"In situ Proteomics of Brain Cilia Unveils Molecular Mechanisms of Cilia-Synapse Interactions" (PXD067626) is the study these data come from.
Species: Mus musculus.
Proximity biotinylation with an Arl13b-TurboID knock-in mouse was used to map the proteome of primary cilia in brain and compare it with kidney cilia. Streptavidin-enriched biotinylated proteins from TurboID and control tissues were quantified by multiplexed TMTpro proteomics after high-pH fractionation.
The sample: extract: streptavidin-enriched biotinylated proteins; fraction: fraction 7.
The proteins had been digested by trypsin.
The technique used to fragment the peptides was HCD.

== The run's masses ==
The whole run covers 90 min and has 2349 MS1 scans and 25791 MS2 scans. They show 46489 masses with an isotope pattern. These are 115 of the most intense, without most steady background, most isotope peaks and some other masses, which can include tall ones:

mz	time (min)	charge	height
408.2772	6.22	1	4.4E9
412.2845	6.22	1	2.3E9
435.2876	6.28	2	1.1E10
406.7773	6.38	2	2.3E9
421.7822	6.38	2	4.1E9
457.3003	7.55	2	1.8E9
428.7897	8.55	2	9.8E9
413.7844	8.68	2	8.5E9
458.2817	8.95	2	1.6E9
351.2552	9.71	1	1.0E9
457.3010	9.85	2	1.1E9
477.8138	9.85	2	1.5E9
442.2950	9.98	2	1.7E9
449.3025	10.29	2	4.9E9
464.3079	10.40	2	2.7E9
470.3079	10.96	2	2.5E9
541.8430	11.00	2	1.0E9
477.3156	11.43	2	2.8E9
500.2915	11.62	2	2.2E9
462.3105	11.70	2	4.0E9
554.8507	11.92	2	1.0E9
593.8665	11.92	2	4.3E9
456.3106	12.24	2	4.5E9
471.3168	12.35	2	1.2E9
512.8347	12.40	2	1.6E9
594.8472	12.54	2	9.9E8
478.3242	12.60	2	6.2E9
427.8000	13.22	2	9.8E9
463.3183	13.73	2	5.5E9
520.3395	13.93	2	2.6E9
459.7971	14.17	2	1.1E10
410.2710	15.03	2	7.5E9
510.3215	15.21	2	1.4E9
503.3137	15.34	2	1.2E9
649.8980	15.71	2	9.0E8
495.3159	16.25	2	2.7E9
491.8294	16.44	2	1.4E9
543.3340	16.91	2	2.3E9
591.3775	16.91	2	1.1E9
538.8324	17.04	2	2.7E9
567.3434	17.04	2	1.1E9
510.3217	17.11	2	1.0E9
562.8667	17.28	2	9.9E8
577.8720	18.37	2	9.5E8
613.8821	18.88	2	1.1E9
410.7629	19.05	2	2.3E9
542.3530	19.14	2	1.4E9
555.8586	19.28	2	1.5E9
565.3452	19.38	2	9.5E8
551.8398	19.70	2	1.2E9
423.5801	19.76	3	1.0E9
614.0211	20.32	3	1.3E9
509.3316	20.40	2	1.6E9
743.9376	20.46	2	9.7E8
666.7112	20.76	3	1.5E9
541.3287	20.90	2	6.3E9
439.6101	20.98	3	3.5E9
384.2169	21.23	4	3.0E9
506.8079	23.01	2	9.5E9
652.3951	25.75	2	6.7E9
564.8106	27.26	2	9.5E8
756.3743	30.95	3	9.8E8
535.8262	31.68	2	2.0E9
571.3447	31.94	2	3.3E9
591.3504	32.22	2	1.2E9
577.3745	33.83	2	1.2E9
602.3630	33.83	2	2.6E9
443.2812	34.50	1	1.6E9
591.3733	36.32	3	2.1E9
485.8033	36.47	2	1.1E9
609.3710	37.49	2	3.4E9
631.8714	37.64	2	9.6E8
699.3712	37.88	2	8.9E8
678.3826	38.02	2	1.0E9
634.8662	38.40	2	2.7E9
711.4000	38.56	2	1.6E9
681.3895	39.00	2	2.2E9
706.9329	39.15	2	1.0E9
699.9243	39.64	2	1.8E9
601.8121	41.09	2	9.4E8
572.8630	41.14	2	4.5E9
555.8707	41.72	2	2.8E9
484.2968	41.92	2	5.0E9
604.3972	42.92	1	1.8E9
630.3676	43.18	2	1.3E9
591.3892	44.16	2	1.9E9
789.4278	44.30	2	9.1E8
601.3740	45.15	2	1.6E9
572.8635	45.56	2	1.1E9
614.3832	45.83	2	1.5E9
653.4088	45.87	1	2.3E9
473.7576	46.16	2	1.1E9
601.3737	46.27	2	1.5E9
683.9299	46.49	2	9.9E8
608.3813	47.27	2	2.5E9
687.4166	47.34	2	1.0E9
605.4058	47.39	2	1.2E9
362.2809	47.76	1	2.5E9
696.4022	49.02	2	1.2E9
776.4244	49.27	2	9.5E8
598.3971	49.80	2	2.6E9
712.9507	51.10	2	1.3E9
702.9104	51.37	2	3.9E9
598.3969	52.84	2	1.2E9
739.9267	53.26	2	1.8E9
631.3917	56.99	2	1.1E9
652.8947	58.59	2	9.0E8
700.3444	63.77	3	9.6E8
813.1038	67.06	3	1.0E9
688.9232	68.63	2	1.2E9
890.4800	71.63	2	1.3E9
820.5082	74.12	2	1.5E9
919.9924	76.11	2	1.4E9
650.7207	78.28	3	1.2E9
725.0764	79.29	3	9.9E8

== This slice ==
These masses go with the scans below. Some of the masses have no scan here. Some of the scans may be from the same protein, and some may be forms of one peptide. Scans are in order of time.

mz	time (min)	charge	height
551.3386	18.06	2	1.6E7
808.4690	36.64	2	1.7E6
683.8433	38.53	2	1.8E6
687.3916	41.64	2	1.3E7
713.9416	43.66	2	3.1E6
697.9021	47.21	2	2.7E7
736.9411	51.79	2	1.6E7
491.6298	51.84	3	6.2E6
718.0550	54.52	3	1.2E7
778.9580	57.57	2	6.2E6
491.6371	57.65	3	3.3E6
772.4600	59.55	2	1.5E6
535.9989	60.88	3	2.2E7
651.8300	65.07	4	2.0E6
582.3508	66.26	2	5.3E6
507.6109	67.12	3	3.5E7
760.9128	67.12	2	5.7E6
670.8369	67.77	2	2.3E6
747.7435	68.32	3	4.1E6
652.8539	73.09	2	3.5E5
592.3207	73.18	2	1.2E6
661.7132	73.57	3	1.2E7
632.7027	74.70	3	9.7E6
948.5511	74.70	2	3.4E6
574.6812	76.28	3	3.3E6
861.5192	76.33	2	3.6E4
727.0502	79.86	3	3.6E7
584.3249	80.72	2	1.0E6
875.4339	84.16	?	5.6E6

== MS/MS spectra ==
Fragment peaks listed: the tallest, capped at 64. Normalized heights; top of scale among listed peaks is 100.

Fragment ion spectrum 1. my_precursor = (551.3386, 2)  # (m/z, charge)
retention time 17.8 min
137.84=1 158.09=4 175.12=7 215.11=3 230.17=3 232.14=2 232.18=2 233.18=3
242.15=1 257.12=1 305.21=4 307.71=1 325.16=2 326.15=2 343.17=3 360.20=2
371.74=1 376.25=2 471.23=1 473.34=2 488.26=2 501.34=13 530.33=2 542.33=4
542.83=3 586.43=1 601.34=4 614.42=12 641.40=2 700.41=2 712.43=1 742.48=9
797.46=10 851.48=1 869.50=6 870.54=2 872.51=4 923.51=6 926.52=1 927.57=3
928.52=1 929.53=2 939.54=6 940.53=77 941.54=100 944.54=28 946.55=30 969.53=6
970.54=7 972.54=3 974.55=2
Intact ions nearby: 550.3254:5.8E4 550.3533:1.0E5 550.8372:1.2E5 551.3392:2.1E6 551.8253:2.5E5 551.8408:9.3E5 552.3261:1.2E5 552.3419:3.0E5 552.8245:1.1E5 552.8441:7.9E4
Best candidate: (+304.21)-PVLQQGR
Assignment confidence: secure
Fragment assignments: y1-NH3 (158.09) | y1 (175.12) | y2-NH3 (215.11) | y2 (232.14) | whole tag (305.21) | y3-NH3 (343.17) | y3 (360.20) | y4-NH3 (471.23) | a2 (473.34) | y4 (488.26) | b2 (501.34) | precursor-H2O^2 (542.33) | precursor-NH3^2 (542.83) | a3 (586.43) | y5 (601.34) | b3 (614.42) | y6 (700.41) | b4 (742.48) | b5 (870.54)

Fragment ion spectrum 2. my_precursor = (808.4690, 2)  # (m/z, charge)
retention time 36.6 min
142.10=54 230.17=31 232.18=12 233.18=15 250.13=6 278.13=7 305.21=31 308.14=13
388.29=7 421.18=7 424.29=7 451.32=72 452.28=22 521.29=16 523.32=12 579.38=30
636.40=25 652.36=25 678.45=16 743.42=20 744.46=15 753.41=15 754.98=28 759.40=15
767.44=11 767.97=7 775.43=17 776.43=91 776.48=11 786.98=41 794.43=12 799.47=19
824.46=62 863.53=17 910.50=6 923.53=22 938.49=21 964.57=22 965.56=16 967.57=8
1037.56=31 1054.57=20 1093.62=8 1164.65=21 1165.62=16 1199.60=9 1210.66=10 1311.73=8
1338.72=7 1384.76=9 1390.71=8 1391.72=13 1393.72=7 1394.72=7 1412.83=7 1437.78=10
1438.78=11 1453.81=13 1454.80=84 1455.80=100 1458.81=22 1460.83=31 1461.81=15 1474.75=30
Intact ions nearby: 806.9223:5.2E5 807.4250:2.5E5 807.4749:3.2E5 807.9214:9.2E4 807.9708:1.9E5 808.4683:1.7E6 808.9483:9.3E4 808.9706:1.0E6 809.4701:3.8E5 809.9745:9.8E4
Best candidate: (+304.21)-FAETGQVQK(+304.21)
Assignment confidence: secure
Fragment assignments: whole tag (305.21) | a1 (424.29) | y1 (451.32) | b1 (452.28) | b2 (523.32) | y2 (579.38) | b3 (652.36) | y3 (678.45) | b4 (753.41) | precursor-H2O^2 (799.47) | y5 (863.53) | a6 (910.50) | b6 (938.49) | y6 (964.57) | b7 (1037.56) | y7 (1093.62) | y8 (1164.65) | b8 (1165.62)

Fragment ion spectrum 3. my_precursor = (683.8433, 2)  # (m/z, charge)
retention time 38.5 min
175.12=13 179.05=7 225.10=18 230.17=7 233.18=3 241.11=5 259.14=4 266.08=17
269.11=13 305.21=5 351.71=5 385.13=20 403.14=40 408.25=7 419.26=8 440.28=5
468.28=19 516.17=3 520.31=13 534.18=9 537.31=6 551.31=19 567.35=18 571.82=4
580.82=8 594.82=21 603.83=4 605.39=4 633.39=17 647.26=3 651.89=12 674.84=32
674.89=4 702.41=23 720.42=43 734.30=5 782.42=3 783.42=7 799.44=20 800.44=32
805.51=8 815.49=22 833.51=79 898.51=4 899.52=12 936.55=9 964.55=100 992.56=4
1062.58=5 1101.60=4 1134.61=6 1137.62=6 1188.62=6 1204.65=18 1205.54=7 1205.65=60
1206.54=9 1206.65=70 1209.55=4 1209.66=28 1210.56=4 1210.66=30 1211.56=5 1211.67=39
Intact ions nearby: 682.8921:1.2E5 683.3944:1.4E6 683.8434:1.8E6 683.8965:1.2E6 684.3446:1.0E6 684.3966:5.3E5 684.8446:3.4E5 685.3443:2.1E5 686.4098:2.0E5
Best candidate: (+304.21)-NTLSLMHSC(+57.02)
Assignment confidence: secure
Fragment assignments: y1 (179.05) | internal HS (225.10) | internal MH-CO (241.11) | y2 (266.08) | internal MH (269.11) | whole tag (305.21) | y3-H2O (385.13) | y3 (403.14) | b1 (419.26) | y4-H2O (516.17) | b2 (520.31) | y4 (534.18) | b7^2 (551.31) | b8^2 (594.82) | a3 (605.39) | b3 (633.39) | y5 (647.26) | precursor-H2O^2 (674.84) | b4-H2O (702.41) | b4 (720.42) | y6 (734.30) | a5 (805.51) | b5-H2O (815.49) | b5 (833.51) | a6 (936.55) | b6 (964.55) | b7 (1101.60)

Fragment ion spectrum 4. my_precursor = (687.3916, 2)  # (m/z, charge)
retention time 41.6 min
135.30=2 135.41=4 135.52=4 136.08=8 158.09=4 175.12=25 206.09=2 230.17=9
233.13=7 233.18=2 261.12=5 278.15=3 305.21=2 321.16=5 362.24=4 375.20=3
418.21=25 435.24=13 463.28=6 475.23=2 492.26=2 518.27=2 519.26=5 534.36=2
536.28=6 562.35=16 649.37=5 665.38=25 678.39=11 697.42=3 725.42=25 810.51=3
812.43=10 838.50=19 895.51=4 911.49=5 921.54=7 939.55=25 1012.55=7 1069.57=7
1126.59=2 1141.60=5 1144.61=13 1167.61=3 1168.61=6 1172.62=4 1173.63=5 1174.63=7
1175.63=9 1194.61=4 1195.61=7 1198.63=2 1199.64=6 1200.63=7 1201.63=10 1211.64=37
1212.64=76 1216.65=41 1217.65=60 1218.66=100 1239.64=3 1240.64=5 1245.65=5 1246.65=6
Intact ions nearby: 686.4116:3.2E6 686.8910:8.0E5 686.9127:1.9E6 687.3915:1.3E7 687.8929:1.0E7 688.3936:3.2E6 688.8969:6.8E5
Best candidate: (+304.21)-GTVYLTPYR
Assignment confidence: secure
Fragment assignments: Y immonium (136.08) | y1-NH3 (158.09) | y1 (175.12) | whole tag (305.21) | y2-NH3 (321.16) | b1 (362.24) | y3-NH3 (418.21) | y3 (435.24) | b2 (463.28) | y4-H2O (518.27) | y4-NH3 (519.26) | a3 (534.36) | y4 (536.28) | b3 (562.35) | y5 (649.37) | precursor-H2O^2 (678.39) | a4 (697.42) | b4 (725.42) | a5 (810.51) | y6 (812.43) | b5 (838.50) | y7 (911.49) | b6-H2O (921.54) | b6 (939.55) | y8 (1012.55)

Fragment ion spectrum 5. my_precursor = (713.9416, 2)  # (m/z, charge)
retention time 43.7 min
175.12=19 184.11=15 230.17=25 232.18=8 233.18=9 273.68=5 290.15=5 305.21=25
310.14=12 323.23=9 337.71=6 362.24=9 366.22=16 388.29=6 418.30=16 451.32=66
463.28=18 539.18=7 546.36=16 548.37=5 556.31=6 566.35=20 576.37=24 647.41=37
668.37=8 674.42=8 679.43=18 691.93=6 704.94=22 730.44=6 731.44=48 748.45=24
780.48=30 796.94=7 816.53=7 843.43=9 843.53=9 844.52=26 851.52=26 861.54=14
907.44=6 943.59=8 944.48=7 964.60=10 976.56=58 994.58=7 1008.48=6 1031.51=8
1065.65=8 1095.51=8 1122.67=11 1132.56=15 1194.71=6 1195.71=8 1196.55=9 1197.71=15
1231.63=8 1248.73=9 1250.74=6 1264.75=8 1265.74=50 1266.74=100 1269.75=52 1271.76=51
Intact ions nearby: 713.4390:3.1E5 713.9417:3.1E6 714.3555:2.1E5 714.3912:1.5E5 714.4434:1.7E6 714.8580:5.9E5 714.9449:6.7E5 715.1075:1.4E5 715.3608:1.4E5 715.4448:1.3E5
Best candidate: (+304.21)-GTLATLDK(+304.21)
Assignment confidence: secure
Fragment assignments: whole tag (305.21) | b1 (362.24) | y1 (451.32) | b2 (463.28) | a3 (548.37) | y2 (566.35) | b3 (576.37) | b4 (647.41) | y3 (679.43) | precursor-H2O^2 (704.94) | b5-H2O (730.44) | b5 (748.45) | y4 (780.48) | b6-H2O (843.53) | y5 (851.52) | b6 (861.54) | y6 (964.60) | b7 (976.56) | y7 (1065.65)

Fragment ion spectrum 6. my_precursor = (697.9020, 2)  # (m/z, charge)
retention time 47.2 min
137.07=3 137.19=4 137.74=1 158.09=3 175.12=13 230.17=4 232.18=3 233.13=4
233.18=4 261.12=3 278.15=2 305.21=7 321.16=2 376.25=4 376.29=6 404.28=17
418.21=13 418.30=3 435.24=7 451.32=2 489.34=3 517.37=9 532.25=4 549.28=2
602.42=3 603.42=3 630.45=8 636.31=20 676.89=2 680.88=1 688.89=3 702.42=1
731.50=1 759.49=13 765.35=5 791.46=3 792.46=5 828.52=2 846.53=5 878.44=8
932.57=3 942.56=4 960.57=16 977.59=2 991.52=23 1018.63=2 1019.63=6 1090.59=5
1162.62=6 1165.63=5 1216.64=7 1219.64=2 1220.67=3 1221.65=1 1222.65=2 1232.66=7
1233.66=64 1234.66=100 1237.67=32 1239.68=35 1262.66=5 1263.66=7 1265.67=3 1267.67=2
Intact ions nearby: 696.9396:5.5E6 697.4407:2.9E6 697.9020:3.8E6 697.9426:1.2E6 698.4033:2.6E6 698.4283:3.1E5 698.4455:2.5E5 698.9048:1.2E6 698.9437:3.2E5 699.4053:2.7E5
Best candidate: (+304.21)-VLLESNPYR
Assignment confidence: secure
Fragment assignments: y1-NH3 (158.09) | y1 (175.12) | whole tag (305.21) | y2-NH3 (321.16) | a1 (376.29) | b1 (404.28) | y3-NH3 (418.21) | y3 (435.24) | b2 (517.37) | y4-NH3 (532.25) | y4 (549.28) | b3 (630.45) | y5 (636.31) | precursor-H2O^2 (688.89) | a4 (731.50) | b4 (759.49) | y6 (765.35) | b5-H2O (828.52) | b5 (846.53) | y7 (878.44) | a6 (932.57) | b6-H2O (942.56) | b6 (960.57) | y8 (991.52)

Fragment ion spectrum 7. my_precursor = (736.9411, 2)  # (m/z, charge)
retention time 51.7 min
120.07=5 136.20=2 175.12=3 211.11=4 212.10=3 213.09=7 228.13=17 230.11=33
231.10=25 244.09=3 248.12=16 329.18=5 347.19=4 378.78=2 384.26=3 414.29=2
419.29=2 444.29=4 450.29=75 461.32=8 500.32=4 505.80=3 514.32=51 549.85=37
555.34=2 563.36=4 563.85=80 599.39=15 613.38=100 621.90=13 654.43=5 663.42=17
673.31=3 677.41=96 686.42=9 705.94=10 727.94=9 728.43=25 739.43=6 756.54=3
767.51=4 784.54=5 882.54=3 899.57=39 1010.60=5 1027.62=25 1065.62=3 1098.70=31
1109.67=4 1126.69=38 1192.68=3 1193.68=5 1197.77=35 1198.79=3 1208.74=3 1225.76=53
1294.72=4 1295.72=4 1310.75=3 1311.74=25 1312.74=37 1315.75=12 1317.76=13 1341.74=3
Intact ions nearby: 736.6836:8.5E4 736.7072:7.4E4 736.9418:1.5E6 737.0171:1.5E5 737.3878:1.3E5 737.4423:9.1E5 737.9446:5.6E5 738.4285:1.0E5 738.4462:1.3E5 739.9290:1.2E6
Best candidate: (+304.21)-RPLIDQVVQT
Assignment confidence: secure
Fragment assignments: y1 (120.07) | internal QV (228.13) | y2-H2O (230.11) | y2-NH3 (231.10) | internal DQ (244.09) | y2 (248.12) | y3-H2O (329.18) | y3 (347.19) | b5^2 (450.29) | b1 (461.32) | b6-NH3^2 (505.80) | b6^2 (514.32) | b7-NH3^2 (555.34) | b7^2 (563.85) | b8^2 (613.38) | b3-NH3 (654.43) | b9^2 (677.41) | precursor-H2O^2 (727.94) | precursor-NH3^2 (728.43) | a4 (756.54) | b4-NH3 (767.51) | b4 (784.54) | b5-NH3 (882.54) | b5 (899.57) | b6-NH3 (1010.60) | b6 (1027.62) | a7 (1098.70) | b7-NH3 (1109.67) | b7 (1126.69) | a8 (1197.77) | b8-NH3 (1208.74) | b8 (1225.76)

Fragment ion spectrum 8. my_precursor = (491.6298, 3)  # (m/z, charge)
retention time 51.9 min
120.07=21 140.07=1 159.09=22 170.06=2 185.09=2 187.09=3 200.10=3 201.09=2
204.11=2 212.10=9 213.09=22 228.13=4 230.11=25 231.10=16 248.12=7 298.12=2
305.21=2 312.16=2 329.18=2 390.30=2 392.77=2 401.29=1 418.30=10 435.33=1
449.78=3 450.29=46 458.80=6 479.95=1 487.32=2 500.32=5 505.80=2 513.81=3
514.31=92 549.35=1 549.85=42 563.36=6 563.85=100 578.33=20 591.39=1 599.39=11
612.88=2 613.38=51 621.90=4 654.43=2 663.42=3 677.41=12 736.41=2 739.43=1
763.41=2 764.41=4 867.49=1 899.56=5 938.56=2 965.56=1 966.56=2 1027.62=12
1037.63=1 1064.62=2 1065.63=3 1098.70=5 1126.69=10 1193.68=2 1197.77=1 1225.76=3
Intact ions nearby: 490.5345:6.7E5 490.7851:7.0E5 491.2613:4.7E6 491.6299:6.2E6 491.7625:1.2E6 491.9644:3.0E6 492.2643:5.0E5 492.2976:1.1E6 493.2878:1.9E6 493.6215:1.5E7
The same neutral mass as scan 7, at another charge and at about the same time. Shared peaks include that scan's b6^2, b7, b7^2, b8, b8^2, b9^2, y1 and y2.
Best candidate: (+304.21)-RPLIDQVVQT
Assignment confidence: secure
Fragment assignments: y1 (120.07) | internal QV (228.13) | y2-H2O (230.11) | y2-NH3 (231.10) | y2 (248.12) | whole tag (305.21) | y3-H2O (329.18) | b4^2 (392.77) | b5^2 (450.29) | b6-NH3^2 (505.80) | b6^2 (514.31) | b7^2 (563.85) | b8^2 (613.38) | b3-NH3 (654.43) | b9^2 (677.41) | b5 (899.56) | b6 (1027.62) | a7 (1098.70) | b7 (1126.69) | b8 (1225.76)

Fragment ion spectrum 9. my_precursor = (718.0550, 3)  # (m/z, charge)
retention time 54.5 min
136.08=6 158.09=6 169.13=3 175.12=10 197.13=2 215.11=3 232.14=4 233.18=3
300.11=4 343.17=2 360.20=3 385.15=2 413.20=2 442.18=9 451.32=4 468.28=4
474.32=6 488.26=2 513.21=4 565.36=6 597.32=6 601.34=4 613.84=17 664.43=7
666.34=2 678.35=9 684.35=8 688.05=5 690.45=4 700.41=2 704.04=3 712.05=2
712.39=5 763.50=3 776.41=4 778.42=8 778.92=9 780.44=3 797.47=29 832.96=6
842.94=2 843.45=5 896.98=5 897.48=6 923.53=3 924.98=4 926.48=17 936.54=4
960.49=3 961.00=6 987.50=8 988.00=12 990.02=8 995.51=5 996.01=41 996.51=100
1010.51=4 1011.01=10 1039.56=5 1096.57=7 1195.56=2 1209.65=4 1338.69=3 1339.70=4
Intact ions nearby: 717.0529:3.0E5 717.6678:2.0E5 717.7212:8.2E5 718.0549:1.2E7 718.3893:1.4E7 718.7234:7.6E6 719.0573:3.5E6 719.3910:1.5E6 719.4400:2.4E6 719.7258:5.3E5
Against scan 1, the neutral mass is about 1050.48 Da heavier. Shared peaks include scan 1's y1, y2, y3, y4, y5 and y6.
Best candidate: (+304.21)-YESLELC(+57.02)RPVLQQGR
Assignment confidence: secure
Fragment assignments: Y immonium (136.08) | y1-NH3 (158.09) | internal PV-CO (169.13) | y1 (175.12) | internal PV (197.13) | y2-NH3 (215.11) | y2 (232.14) | y3-NH3 (343.17) | y3 (360.20) | b1 (468.28) | y4 (488.26) | b2 (597.32) | y5 (601.34) | y10^2 (613.84) | b3-H2O (666.34) | b8^2 (678.35) | b3 (684.35) | y6 (700.41) | precursor-H2O^3 (712.05) | precursor-NH3^3 (712.39) | b10^2 (776.41) | y13^2 (778.42) | y13^2 isotope (778.92) | y7-NH3 (780.44) | y7 (797.47) | b11^2 (832.96) | y14^2 (842.94) | y14^2 isotope (843.45) | b12^2 (896.98) | b12^2 isotope (897.48) | b5 (926.48) | y8-NH3 (936.54) | b6 (1039.56) | y9-NH3 (1096.57) | y10-NH3 (1209.65)

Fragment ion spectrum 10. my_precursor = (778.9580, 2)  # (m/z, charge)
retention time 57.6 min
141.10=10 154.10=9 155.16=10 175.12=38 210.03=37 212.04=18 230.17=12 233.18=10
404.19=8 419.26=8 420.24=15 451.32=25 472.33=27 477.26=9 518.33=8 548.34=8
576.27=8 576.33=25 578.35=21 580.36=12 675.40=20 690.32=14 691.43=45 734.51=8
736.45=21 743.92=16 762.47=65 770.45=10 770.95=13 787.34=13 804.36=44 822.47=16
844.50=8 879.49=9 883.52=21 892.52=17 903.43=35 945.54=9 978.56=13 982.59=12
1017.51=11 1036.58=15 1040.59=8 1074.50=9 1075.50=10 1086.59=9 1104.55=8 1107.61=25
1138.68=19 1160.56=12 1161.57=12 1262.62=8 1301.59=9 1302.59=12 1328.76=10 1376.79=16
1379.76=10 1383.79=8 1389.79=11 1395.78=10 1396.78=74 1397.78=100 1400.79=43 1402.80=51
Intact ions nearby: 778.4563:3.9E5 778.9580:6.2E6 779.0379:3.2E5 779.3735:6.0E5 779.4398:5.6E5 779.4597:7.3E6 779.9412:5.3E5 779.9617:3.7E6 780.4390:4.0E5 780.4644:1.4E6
Best candidate: (+304.21)-NVLQNPDLALR
Assignment confidence: uncertain
Fragment assignments: y1 (175.12) | b1 (419.26) | y4 (472.33) | b2 (518.33)

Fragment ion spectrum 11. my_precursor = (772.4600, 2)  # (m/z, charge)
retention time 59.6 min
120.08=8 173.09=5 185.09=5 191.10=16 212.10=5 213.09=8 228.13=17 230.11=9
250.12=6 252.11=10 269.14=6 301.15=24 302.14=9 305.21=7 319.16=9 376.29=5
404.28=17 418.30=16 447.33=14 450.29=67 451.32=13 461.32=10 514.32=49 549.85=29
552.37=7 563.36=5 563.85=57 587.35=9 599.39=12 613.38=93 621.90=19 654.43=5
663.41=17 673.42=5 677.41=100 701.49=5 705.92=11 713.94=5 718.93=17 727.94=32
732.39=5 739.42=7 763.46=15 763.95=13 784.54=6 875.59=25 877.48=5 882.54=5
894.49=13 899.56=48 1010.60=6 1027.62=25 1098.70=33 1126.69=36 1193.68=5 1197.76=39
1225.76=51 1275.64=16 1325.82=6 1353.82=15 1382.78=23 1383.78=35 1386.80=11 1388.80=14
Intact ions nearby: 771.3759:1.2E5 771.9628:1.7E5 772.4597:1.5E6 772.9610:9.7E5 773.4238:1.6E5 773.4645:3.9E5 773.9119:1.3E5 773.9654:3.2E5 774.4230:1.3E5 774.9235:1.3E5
Against scan 7, this peptide measures about 71.04 Da heavier. The peaks in common include scan 7's b5^2, b6, b6^2, b7, b7^2, b8, b8^2 and b9^2. Shifted by that mass: that scan's y1 to 191.10 (y2 here), y2 to 319.16 (y3 here).
Best candidate: (+304.21)-RPLIDQVVQTA
Assignment confidence: secure
Fragment assignments: y2-H2O (173.09) | y2 (191.10) | internal QT-H2O (212.10) | internal QV (228.13) | internal QT (230.11) | y3-H2O (301.15) | y3-NH3 (302.14) | whole tag (305.21) | y3 (319.16) | b5^2 (450.29) | b1 (461.32) | b6^2 (514.32) | b7^2 (563.85) | b8^2 (613.38) | b3-NH3 (654.43) | b9^2 (677.41) | b10-H2O^2 (718.93) | b10^2 (727.94) | precursor-H2O^2 (763.46) | precursor-NH3^2 (763.95) | b4 (784.54) | b5-NH3 (882.54) | b5 (899.56) | b6-NH3 (1010.60) | b6 (1027.62) | a7 (1098.70) | b7 (1126.69) | a8 (1197.76) | b8 (1225.76) | a9 (1325.82) | b9 (1353.82)

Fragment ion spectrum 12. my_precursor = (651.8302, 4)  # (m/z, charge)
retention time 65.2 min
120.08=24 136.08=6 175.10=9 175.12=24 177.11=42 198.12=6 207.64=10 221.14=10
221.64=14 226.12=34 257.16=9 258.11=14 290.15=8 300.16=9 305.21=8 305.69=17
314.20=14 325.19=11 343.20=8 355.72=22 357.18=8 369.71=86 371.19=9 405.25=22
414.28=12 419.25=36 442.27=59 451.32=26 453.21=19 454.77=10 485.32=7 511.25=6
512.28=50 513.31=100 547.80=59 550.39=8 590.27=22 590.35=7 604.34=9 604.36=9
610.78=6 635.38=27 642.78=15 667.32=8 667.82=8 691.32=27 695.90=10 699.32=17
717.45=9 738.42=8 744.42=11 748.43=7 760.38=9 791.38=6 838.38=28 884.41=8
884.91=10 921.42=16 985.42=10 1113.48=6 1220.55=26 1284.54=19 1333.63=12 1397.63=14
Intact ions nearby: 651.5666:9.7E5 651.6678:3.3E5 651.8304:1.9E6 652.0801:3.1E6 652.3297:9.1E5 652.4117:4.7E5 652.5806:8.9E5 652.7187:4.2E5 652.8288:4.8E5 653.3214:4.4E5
Best candidate: (+304.21)-HAPQVADAILGNQM(+15.99)FTHYDR
Assignment confidence: secure
Fragment assignments: F immonium (120.08) | Y immonium (136.08) | y1 (175.12) | internal PQ-CO (198.12) | b1^2 (221.64) | internal PQ (226.12) | b2^2 (257.16) | internal ADA (258.11) | y2 (290.15) | internal DAI (300.16) | whole tag (305.21) | b3^2 (305.69) | internal PQV (325.19) | internal VADA (357.18) | b4^2 (369.71) | internal ADAI (371.19) | a1 (414.28) | b5^2 (419.25) | b1 (442.27) | y3 (453.21) | b6^2 (454.77) | a2 (485.32) | internal PQVAD (511.25) | b7^2 (512.28) | b2 (513.31) | b8^2 (547.80) | y4 (590.27) | b9^2 (604.34) | y10-CH4SO^2 (610.78) | y10^2 (642.78) | y11-CH4SO^2 (667.32) | y11-CH4SO^2 isotope (667.82) | y5 (691.32) | y11^2 (699.32) | b4 (738.42) | y13^2 (791.38) | y6 (838.38) | y15^2 (884.41) | y15^2 isotope (884.91) | y7-CH4SO (921.42) | y7 (985.42) | y8 (1113.48) | y10-CH4SO (1220.55) | y10 (1284.54) | y11-CH4SO (1333.63) | y11 (1397.63)

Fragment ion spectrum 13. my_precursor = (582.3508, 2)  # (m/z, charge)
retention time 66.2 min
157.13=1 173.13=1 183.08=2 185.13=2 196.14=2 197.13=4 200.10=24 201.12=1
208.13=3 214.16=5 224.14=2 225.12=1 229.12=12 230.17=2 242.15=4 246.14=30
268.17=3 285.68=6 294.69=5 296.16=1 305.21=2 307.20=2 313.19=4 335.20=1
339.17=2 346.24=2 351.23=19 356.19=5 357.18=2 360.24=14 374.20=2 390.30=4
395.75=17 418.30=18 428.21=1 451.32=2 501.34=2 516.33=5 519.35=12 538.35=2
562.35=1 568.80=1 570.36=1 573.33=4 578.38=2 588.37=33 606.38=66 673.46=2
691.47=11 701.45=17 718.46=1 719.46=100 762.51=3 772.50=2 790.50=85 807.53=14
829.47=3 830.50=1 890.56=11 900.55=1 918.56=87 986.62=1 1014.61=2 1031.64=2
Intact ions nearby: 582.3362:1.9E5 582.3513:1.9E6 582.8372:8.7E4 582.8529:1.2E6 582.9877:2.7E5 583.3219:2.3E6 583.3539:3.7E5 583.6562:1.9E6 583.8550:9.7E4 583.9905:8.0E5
Best candidate: (+304.21)-ITSLAQLN
Assignment confidence: secure
Fragment assignments: internal LA-CO (157.13) | internal SL-CO (173.13) | internal LA (185.13) | internal AQ (200.10) | internal SL (201.12) | internal QL-CO (214.16) | y2-NH3 (229.12) | internal QL (242.15) | y2 (246.14) | whole tag (305.21) | internal LAQ (313.19) | y3-H2O (356.19) | y3-NH3 (357.18) | y3 (374.20) | a1 (390.30) | b1 (418.30) | y4-NH3 (428.21) | b2-H2O (501.34) | b2 (519.35) | a3 (578.38) | b3-H2O (588.37) | b3 (606.38) | a4 (691.47) | b4-H2O (701.45) | b4 (719.46) | a5 (762.51) | b5-H2O (772.50) | b5 (790.50) | a6 (890.56) | b6-H2O (900.55) | b6 (918.56) | b7-NH3 (1014.61) | b7 (1031.64)

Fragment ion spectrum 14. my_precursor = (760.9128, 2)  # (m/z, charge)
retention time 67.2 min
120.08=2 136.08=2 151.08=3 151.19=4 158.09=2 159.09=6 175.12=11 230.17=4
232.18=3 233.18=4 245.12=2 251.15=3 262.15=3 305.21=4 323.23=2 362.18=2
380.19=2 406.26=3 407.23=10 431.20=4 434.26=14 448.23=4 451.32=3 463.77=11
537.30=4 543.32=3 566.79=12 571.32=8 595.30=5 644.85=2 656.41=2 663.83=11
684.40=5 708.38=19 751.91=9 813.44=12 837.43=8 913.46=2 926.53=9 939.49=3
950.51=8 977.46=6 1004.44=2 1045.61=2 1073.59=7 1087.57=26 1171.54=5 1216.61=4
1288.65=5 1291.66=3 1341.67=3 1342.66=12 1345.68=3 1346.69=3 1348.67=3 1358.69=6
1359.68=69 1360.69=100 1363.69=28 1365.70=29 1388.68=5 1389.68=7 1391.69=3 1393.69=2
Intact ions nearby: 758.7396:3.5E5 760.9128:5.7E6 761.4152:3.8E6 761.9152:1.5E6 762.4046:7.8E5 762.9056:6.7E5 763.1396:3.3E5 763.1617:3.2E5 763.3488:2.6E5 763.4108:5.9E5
Best candidate: (+304.21)-EHLELFWSR
Assignment confidence: secure
Fragment assignments: F immonium (120.08) | y1-NH3 (158.09) | W immonium (159.09) | y1 (175.12) | y2-NH3 (245.12) | y2 (262.15) | whole tag (305.21) | internal HLE-H2O (362.18) | internal HLE (380.19) | a1 (406.26) | b4^2 (407.23) | y3-NH3 (431.20) | b1 (434.26) | y3 (448.23) | b5^2 (463.77) | b6^2 (537.30) | a2 (543.32) | b2 (571.32) | y4 (595.30) | a3 (656.41) | b3 (684.40) | y5 (708.38) | precursor-H2O^2 (751.91) | b4 (813.44) | y6 (837.43) | b5 (926.53) | y7 (950.51) | a6 (1045.61) | b6 (1073.59) | y8 (1087.57)

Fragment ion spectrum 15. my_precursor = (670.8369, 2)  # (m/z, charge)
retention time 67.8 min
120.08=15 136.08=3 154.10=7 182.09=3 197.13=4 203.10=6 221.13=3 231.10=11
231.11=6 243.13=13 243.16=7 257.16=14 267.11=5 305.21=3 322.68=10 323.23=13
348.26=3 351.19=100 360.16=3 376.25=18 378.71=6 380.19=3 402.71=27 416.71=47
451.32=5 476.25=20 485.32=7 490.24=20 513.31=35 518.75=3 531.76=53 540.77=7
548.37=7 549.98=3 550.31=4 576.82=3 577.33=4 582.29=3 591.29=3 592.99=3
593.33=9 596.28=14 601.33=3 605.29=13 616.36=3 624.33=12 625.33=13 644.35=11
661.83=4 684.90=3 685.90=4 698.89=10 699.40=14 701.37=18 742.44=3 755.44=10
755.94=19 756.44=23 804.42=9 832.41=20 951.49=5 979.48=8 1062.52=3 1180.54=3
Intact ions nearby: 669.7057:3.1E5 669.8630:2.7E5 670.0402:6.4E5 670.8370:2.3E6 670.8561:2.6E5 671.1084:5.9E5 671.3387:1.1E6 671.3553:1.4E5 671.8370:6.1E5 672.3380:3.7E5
Best candidate: (+304.21)-AHMGMFTEL
Assignment confidence: secure
Fragment assignments: F immonium (120.08) | internal TE-CO (203.10) | internal TE (231.10) | y2-H2O (243.13) | whole tag (305.21) | a1 (348.26) | b4^2 (351.19) | b1 (376.25) | b5^2 (416.71) | a2 (485.32) | b6^2 (490.24) | b2 (513.31) | b7-H2O^2 (531.76) | b7^2 (540.77) | b8-H2O^2 (596.28) | b8^2 (605.29) | a3 (616.36) | b3 (644.35) | precursor-H2O^2 (661.83) | b4 (701.37) | a5 (804.42) | b5 (832.41) | a6 (951.49) | b6 (979.48) | b7-H2O (1062.52)

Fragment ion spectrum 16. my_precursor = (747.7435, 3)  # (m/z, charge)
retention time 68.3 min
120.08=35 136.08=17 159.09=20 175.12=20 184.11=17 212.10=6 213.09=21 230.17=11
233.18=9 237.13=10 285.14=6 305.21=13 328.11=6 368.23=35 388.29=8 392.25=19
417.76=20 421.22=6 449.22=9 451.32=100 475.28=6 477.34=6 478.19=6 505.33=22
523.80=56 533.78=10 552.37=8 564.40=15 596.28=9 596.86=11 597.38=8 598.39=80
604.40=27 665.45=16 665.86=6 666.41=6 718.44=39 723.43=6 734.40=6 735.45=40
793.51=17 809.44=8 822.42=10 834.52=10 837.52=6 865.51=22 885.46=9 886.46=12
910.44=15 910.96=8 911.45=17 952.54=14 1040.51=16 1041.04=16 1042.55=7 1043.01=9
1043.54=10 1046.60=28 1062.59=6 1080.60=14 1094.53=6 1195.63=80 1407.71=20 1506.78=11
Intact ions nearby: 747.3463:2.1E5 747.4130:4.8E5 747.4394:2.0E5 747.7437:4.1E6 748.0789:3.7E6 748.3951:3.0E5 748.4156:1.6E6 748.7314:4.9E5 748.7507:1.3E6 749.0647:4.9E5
Best candidate: (+304.21)-SIVNFSQDPDVHFK(+304.21)
Assignment confidence: secure
Fragment assignments: F immonium (120.08) | internal DP (213.09) | internal VH (237.13) | internal HF (285.14) | whole tag (305.21) | internal DPD (328.11) | y3^2 (368.23) | b1 (392.25) | y4^2 (417.76) | internal PDVH (449.22) | y1 (451.32) | y5^2 (475.28) | a2 (477.34) | internal FSQD (478.19) | b2 (505.33) | y6^2 (523.80) | internal PDVHF (596.28) | y2 (598.39) | b3 (604.40) | b4 (718.44) | y3 (735.45) | b12^2 (822.42) | y4 (834.52) | a5 (837.52) | b5 (865.51) | b6 (952.54) | y6 (1046.60) | b7-H2O (1062.59) | b7 (1080.60) | b8 (1195.63) | b10 (1407.71) | b11 (1506.78)

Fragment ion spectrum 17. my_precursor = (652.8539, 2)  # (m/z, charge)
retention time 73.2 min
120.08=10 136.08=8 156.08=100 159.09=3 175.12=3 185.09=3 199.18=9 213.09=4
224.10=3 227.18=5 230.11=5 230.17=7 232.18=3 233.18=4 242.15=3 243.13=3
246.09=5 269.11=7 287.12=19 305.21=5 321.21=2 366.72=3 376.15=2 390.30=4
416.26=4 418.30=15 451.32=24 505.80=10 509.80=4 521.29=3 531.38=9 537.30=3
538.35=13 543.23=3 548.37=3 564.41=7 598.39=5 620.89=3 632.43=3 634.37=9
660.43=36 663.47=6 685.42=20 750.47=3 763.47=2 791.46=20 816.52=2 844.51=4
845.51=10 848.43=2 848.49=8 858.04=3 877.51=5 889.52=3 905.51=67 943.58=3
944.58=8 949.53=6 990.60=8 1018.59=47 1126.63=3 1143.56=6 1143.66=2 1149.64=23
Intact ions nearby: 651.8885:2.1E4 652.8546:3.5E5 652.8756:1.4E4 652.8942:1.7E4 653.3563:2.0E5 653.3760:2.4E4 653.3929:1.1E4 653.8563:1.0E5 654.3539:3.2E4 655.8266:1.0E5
Best candidate: (+304.21)-LLEMNLMH
Assignment confidence: secure
Fragment assignments: y1 (156.08) | internal LE (243.13) | internal MN (246.09) | y2-H2O (269.11) | y2 (287.12) | whole tag (305.21) | a1 (390.30) | b1 (418.30) | b2 (531.38) | a3 (632.43) | b3 (660.43) | a4 (763.47) | b4 (791.46) | a5 (877.51) | b5 (905.51) | a6 (990.60) | b6 (1018.59) | b7 (1149.64)

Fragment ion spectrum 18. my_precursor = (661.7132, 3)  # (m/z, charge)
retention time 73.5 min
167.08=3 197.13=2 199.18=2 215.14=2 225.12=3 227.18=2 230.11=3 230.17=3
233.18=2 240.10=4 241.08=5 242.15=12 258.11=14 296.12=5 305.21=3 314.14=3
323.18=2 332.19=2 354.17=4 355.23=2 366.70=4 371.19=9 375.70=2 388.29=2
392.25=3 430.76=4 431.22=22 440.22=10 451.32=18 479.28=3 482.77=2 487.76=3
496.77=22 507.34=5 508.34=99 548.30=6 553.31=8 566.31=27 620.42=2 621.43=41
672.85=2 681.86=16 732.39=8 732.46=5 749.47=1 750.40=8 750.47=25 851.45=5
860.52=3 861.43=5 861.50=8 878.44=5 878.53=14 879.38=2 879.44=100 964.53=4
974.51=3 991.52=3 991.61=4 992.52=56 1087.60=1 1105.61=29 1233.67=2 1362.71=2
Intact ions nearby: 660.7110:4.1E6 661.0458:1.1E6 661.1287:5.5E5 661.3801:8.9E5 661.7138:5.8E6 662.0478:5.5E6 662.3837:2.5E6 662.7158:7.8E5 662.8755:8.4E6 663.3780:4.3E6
Best candidate: (+304.21)-SSSPSEILQELGK(+304.21)
Assignment confidence: secure
Fragment assignments: internal IL-CO (199.18) | internal IL (227.18) | internal QE-CO (230.11) | internal QE-H2O (240.10) | internal LQ (242.15) | internal QE (258.11) | internal PSE-H2O (296.12) | whole tag (305.21) | internal PSE (314.14) | internal ILQ (355.23) | internal LQE (371.19) | b1 (392.25) | y5-H2O^2 (430.76) | y1 (451.32) | b2 (479.28) | y2 (508.34) | b3-H2O (548.30) | b3 (566.31) | y3 (621.43) | b5-H2O (732.39) | y4-H2O (732.46) | b5 (750.40) | y4 (750.47) | a6 (851.45) | y5-H2O (860.52) | b6-H2O (861.43) | y5-NH3 (861.50) | y5 (878.53) | b6 (879.44) | a7 (964.53) | b7-H2O (974.51) | y6 (991.61) | b7 (992.52) | b8-H2O (1087.60) | b8 (1105.61) | b9 (1233.67) | b10 (1362.71)

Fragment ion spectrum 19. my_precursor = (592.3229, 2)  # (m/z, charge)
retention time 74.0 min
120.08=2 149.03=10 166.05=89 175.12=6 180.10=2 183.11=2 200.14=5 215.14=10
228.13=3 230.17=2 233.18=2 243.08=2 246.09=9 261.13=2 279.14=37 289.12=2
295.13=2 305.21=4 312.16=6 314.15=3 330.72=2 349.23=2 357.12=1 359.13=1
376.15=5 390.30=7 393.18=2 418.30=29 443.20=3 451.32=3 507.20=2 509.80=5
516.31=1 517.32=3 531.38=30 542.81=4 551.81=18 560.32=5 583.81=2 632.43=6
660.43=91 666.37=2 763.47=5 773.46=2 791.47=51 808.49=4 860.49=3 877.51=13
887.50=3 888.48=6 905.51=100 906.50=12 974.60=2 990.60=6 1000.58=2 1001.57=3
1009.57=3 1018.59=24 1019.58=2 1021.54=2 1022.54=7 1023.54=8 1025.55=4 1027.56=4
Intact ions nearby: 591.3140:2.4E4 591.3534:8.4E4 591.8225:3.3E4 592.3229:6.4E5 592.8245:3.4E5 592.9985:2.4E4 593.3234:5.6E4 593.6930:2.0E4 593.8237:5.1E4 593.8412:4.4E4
Relative to scan 17, the neutral mass is about 121.06 Da lighter. Recurring here: that scan's b1, b2, b3, b4, b5 and b6. Shifted by that mass: scan 17's y2 to 166.05 (y1 here).
Best candidate: (+304.21)-LLEMNLM(+15.99)
Assignment confidence: secure
Fragment assignments: y1 (166.05) | internal NL-CO (200.14) | y2-CH4SO (215.14) | internal NL (228.13) | internal MN (246.09) | y2-H2O (261.13) | y2 (279.14) | whole tag (305.21) | y3-NH3 (376.15) | a1 (390.30) | y3 (393.18) | b1 (418.30) | y4-NH3 (507.20) | b2 (531.38) | precursor-CH4SO^2 (560.32) | precursor-NH3^2 (583.81) | a3 (632.43) | b3 (660.43) | a4 (763.47) | b4-H2O (773.46) | b4 (791.47) | a5 (877.51) | b5-H2O (887.50) | b5-NH3 (888.48) | b5 (905.51) | a6 (990.60) | b6-H2O (1000.58) | b6-NH3 (1001.57) | b6 (1018.59)

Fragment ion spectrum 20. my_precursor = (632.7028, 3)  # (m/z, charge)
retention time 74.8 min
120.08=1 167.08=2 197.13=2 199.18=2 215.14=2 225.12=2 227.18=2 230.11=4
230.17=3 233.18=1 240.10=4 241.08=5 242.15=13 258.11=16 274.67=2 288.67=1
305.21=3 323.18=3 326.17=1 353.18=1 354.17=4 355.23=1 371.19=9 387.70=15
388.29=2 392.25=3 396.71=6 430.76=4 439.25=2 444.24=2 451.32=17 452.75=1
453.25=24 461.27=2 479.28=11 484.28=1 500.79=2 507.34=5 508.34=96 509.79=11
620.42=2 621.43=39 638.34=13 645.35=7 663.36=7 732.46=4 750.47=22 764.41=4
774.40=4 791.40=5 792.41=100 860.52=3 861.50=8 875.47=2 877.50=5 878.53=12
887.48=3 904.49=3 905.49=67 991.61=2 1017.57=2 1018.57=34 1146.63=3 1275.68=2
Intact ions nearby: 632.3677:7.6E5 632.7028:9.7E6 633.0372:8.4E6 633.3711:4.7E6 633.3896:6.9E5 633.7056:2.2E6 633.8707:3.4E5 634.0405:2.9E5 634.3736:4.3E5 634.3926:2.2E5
Against scan 18, the neutral mass is about 87.03 Da lighter. The peaks in common include scan 18's b1, b2, y1, y2, y3, y4, y5 and y6. Shifted by that mass: scan 18's b5 to 663.36 (b4 here), b6 to 792.41 (b5 here), b7 to 905.49 (b6 here), b8 to 1018.57 (b7 here), b9 to 1146.63 (b8 here).
Best candidate: (+304.21)-SSPSEILQELGK(+304.21)
Assignment confidence: secure
Fragment assignments: internal IL-CO (199.18) | internal IL (227.18) | internal QE-CO (230.11) | internal QE-H2O (240.10) | internal LQ (242.15) | internal QE (258.11) | whole tag (305.21) | internal LQE-H2O (353.18) | internal ILQ (355.23) | internal LQE (371.19) | b1 (392.25) | y5-H2O^2 (430.76) | y1 (451.32) | b2-H2O (461.27) | b2 (479.28) | internal EILQ (484.28) | y2 (508.34) | y3 (621.43) | b4-H2O (645.35) | b4 (663.36) | y4-H2O (732.46) | y4 (750.47) | a5 (764.41) | b5-H2O (774.40) | b5 (792.41) | y5-H2O (860.52) | y5-NH3 (861.50) | a6 (877.50) | y5 (878.53) | b6-H2O (887.48) | b6 (905.49) | y6 (991.61) | b7 (1018.57) | b8 (1146.63) | b9 (1275.68)

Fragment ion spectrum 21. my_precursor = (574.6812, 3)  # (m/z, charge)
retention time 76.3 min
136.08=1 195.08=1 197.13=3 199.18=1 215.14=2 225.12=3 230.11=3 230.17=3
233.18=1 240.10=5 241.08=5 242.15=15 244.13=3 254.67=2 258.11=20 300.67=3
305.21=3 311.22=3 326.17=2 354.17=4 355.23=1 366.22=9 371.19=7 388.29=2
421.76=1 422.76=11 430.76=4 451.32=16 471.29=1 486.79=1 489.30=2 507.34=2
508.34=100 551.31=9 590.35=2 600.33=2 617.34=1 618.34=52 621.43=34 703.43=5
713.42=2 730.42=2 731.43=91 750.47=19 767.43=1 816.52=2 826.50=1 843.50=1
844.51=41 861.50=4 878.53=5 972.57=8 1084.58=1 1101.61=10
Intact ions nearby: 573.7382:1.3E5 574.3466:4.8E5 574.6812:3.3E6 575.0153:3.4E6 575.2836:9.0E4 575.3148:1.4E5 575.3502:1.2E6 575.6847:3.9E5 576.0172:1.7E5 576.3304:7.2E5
Compared with scan 20, the neutral mass is about 174.06 Da lighter. Shared peaks include that scan's y1, y2, y3, y4 and y5. Shifted by that mass: that scan's b4 to 489.30 (b2 here), b5 to 618.34 (b3 here), b6 to 731.43 (b4 here), b7 to 844.51 (b5 here), b8 to 972.57 (b6 here).
Best candidate: (+304.21)-PSEILQELGK(+304.21)
Assignment confidence: secure
Fragment assignments: internal QE-CO (230.11) | internal QE-H2O (240.10) | internal LQ (242.15) | y2^2 (254.67) | internal QE (258.11) | whole tag (305.21) | y3^2 (311.22) | internal ILQ (355.23) | internal LQE (371.19) | y5-H2O^2 (430.76) | y1 (451.32) | b2-H2O (471.29) | b2 (489.30) | y2 (508.34) | a3 (590.35) | b3-H2O (600.33) | b3 (618.34) | y3 (621.43) | a4 (703.43) | b4-H2O (713.42) | b4 (731.43) | y4 (750.47) | a5 (816.52) | b5-H2O (826.50) | b5 (844.51) | y5-NH3 (861.50) | y5 (878.53) | b6 (972.57) | b7-NH3 (1084.58) | b7 (1101.61)

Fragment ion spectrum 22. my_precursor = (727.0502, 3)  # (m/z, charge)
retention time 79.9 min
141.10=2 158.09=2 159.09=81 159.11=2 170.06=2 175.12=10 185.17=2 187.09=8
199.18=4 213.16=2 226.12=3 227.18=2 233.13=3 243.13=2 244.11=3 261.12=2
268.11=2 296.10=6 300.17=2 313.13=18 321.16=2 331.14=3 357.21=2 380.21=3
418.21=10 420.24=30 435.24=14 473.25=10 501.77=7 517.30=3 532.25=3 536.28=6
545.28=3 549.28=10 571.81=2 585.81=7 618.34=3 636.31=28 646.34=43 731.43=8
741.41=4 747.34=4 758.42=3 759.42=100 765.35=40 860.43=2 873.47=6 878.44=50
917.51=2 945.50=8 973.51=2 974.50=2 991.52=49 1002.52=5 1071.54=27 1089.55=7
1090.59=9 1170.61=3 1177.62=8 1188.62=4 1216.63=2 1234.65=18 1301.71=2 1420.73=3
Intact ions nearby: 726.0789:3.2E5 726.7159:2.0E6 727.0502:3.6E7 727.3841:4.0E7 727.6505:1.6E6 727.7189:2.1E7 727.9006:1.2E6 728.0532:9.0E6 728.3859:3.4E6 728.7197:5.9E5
Against scan 6, the neutral mass is about 784.34 Da heavier. Shared peaks include scan 6's y1, y3, y4, y5, y6, y7 and y8. Moved by the same mass: scan 6's b1 to 1188.62 (b8 here), b2 to 1301.71 (b9 here).
Best candidate: (+304.21)-DPELWGSVLLESNPYR
Assignment confidence: secure
Fragment assignments: y1-NH3 (158.09) | W immonium (159.09) | y1 (175.12) | internal VL-CO (185.17) | internal LL-CO (199.18) | internal VL (213.16) | internal LL (227.18) | internal PY-CO (233.13) | internal EL (243.13) | internal WG (244.11) | internal PY (261.12) | internal LW (300.17) | internal WGS-H2O (313.13) | y2-NH3 (321.16) | internal WGS (331.14) | internal GSVL (357.21) | y3-NH3 (418.21) | b1 (420.24) | y3 (435.24) | b2 (517.30) | y4-NH3 (532.25) | y4 (549.28) | a3 (618.34) | y5 (636.31) | b3 (646.34) | a4 (731.43) | b4-H2O (741.41) | y6-H2O (747.34) | b4 (759.42) | y6 (765.35) | y7-H2O (860.43) | y7 (878.44) | a5 (917.51) | b5 (945.50) | y8-H2O (973.51) | y8-NH3 (974.50) | y8 (991.52) | b6 (1002.52) | b7-H2O (1071.54) | b7 (1089.55) | y9 (1090.59) | b8-H2O (1170.61) | y10 (1177.62) | b8 (1188.62) | y11-H2O (1216.63) | y11 (1234.65) | b9 (1301.71) | y12 (1420.73)

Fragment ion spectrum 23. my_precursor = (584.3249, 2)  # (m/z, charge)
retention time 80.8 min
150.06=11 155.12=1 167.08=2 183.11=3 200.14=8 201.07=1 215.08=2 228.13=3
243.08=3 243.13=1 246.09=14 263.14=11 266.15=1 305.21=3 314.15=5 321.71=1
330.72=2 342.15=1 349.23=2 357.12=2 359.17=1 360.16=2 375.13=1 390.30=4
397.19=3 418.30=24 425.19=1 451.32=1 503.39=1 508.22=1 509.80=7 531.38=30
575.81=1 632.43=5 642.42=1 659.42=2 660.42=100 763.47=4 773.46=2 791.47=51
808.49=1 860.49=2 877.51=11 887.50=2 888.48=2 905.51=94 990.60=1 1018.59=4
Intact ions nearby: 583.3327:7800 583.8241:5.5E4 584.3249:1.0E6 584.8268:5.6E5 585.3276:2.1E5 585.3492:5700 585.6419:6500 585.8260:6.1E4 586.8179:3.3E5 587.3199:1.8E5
Compared with scan 19, the neutral mass is about 16.00 Da lighter. Shared peaks include scan 19's b1, b2, b3, b4, b5 and b6. Shifted by that mass: that scan's y1 to 150.06, y2 to 263.14.
Best candidate: (+304.21)-LLEMNLM
Assignment confidence: secure
Fragment assignments: y1 (150.06) | internal NL-CO (200.14) | internal NL (228.13) | internal LE (243.13) | internal MN (246.09) | y2 (263.14) | whole tag (305.21) | internal EMN-H2O (357.12) | y3-H2O (359.17) | y3-NH3 (360.16) | internal EMN (375.13) | a1 (390.30) | b1 (418.30) | a2 (503.39) | y4 (508.22) | b2 (531.38) | precursor-NH3^2 (575.81) | a3 (632.43) | b3-H2O (642.42) | b3 (660.42) | a4 (763.47) | b4-H2O (773.46) | b4 (791.47) | a5 (877.51) | b5-H2O (887.50) | b5-NH3 (888.48) | b5 (905.51) | a6 (990.60) | b6 (1018.59)

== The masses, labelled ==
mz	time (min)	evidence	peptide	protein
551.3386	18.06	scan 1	(+304.21)-PVLQQGR	Cltc
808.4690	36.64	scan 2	(+304.21)-FAETGQVQK(+304.21)	Cltc
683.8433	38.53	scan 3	(+304.21)-NTLSLMHSC(+57.02)	Gls (or a close relative)
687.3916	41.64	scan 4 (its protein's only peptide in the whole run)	(+304.21)-GTVYLTPYR	Wbp2 (rests on one peptide)
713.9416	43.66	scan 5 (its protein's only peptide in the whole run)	(+304.21)-GTLATLDK(+304.21)	Cyp2s1 (rests on one peptide)
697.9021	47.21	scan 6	(+304.21)-VLLESNPYR	Cltc
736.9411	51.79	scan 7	(+304.21)-RPLIDQVVQT	Cltc
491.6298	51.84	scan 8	(+304.21)-RPLIDQVVQT	Cltc
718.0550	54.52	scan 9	(+304.21)-YESLELC(+57.02)RPVLQQGR	Cltc
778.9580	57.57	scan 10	(+304.21)-NVLQNPDLALR (only a guess)	Cltc, if the peptide is right
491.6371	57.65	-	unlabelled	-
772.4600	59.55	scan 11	(+304.21)-RPLIDQVVQTA	Cltc
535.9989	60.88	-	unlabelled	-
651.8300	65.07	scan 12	(+304.21)-HAPQVADAILGNQM(+15.99)FTHYDR	Cltc
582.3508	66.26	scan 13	(+304.21)-ITSLAQLN	Gatd3
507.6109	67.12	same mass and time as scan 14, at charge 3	(+304.21)-EHLELFWSR	Cltc
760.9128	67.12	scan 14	(+304.21)-EHLELFWSR	Cltc
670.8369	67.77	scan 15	(+304.21)-AHMGMFTEL	Cltc
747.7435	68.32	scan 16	(+304.21)-SIVNFSQDPDVHFK(+304.21)	Cltc
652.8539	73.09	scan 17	(+304.21)-LLEMNLMH	Cltc
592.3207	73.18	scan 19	(+304.21)-LLEMNLM(+15.99)	Cltc
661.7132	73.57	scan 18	(+304.21)-SSSPSEILQELGK(+304.21)	Gls
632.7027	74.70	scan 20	(+304.21)-SSPSEILQELGK(+304.21)	Gls
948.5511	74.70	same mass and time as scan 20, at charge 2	(+304.21)-SSPSEILQELGK(+304.21)	Gls
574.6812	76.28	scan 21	(+304.21)-PSEILQELGK(+304.21)	Gls
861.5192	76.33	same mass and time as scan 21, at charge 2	(+304.21)-PSEILQELGK(+304.21)	Gls
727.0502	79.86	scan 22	(+304.21)-DPELWGSVLLESNPYR	Cltc
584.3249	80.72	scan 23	(+304.21)-LLEMNLM	Cltc
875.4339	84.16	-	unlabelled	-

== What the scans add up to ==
- Scans 1, 2, 6, 7, 8, 9, 11, 12, 14, 15, 16, 17, 19, 22 and 23: 13 peptides of Clathrin heavy chain 1 (Cltc, Q68FD5). These scans cover residues 430-444, 492-500, 584-610, 717-730, 952-978, 1312-1320 and 1334-1342 of its 1675 residues. Scan 10 may belong here too.
- Scans 3, 18, 20 and 21: 4 peptides of Glutaminase kidney isoform, mitochondrial (Gls, D3Z7P3). These scans cover residues 73-85 and 460-468 of its 674 residues. 1 of the peptides could also come from a close relative.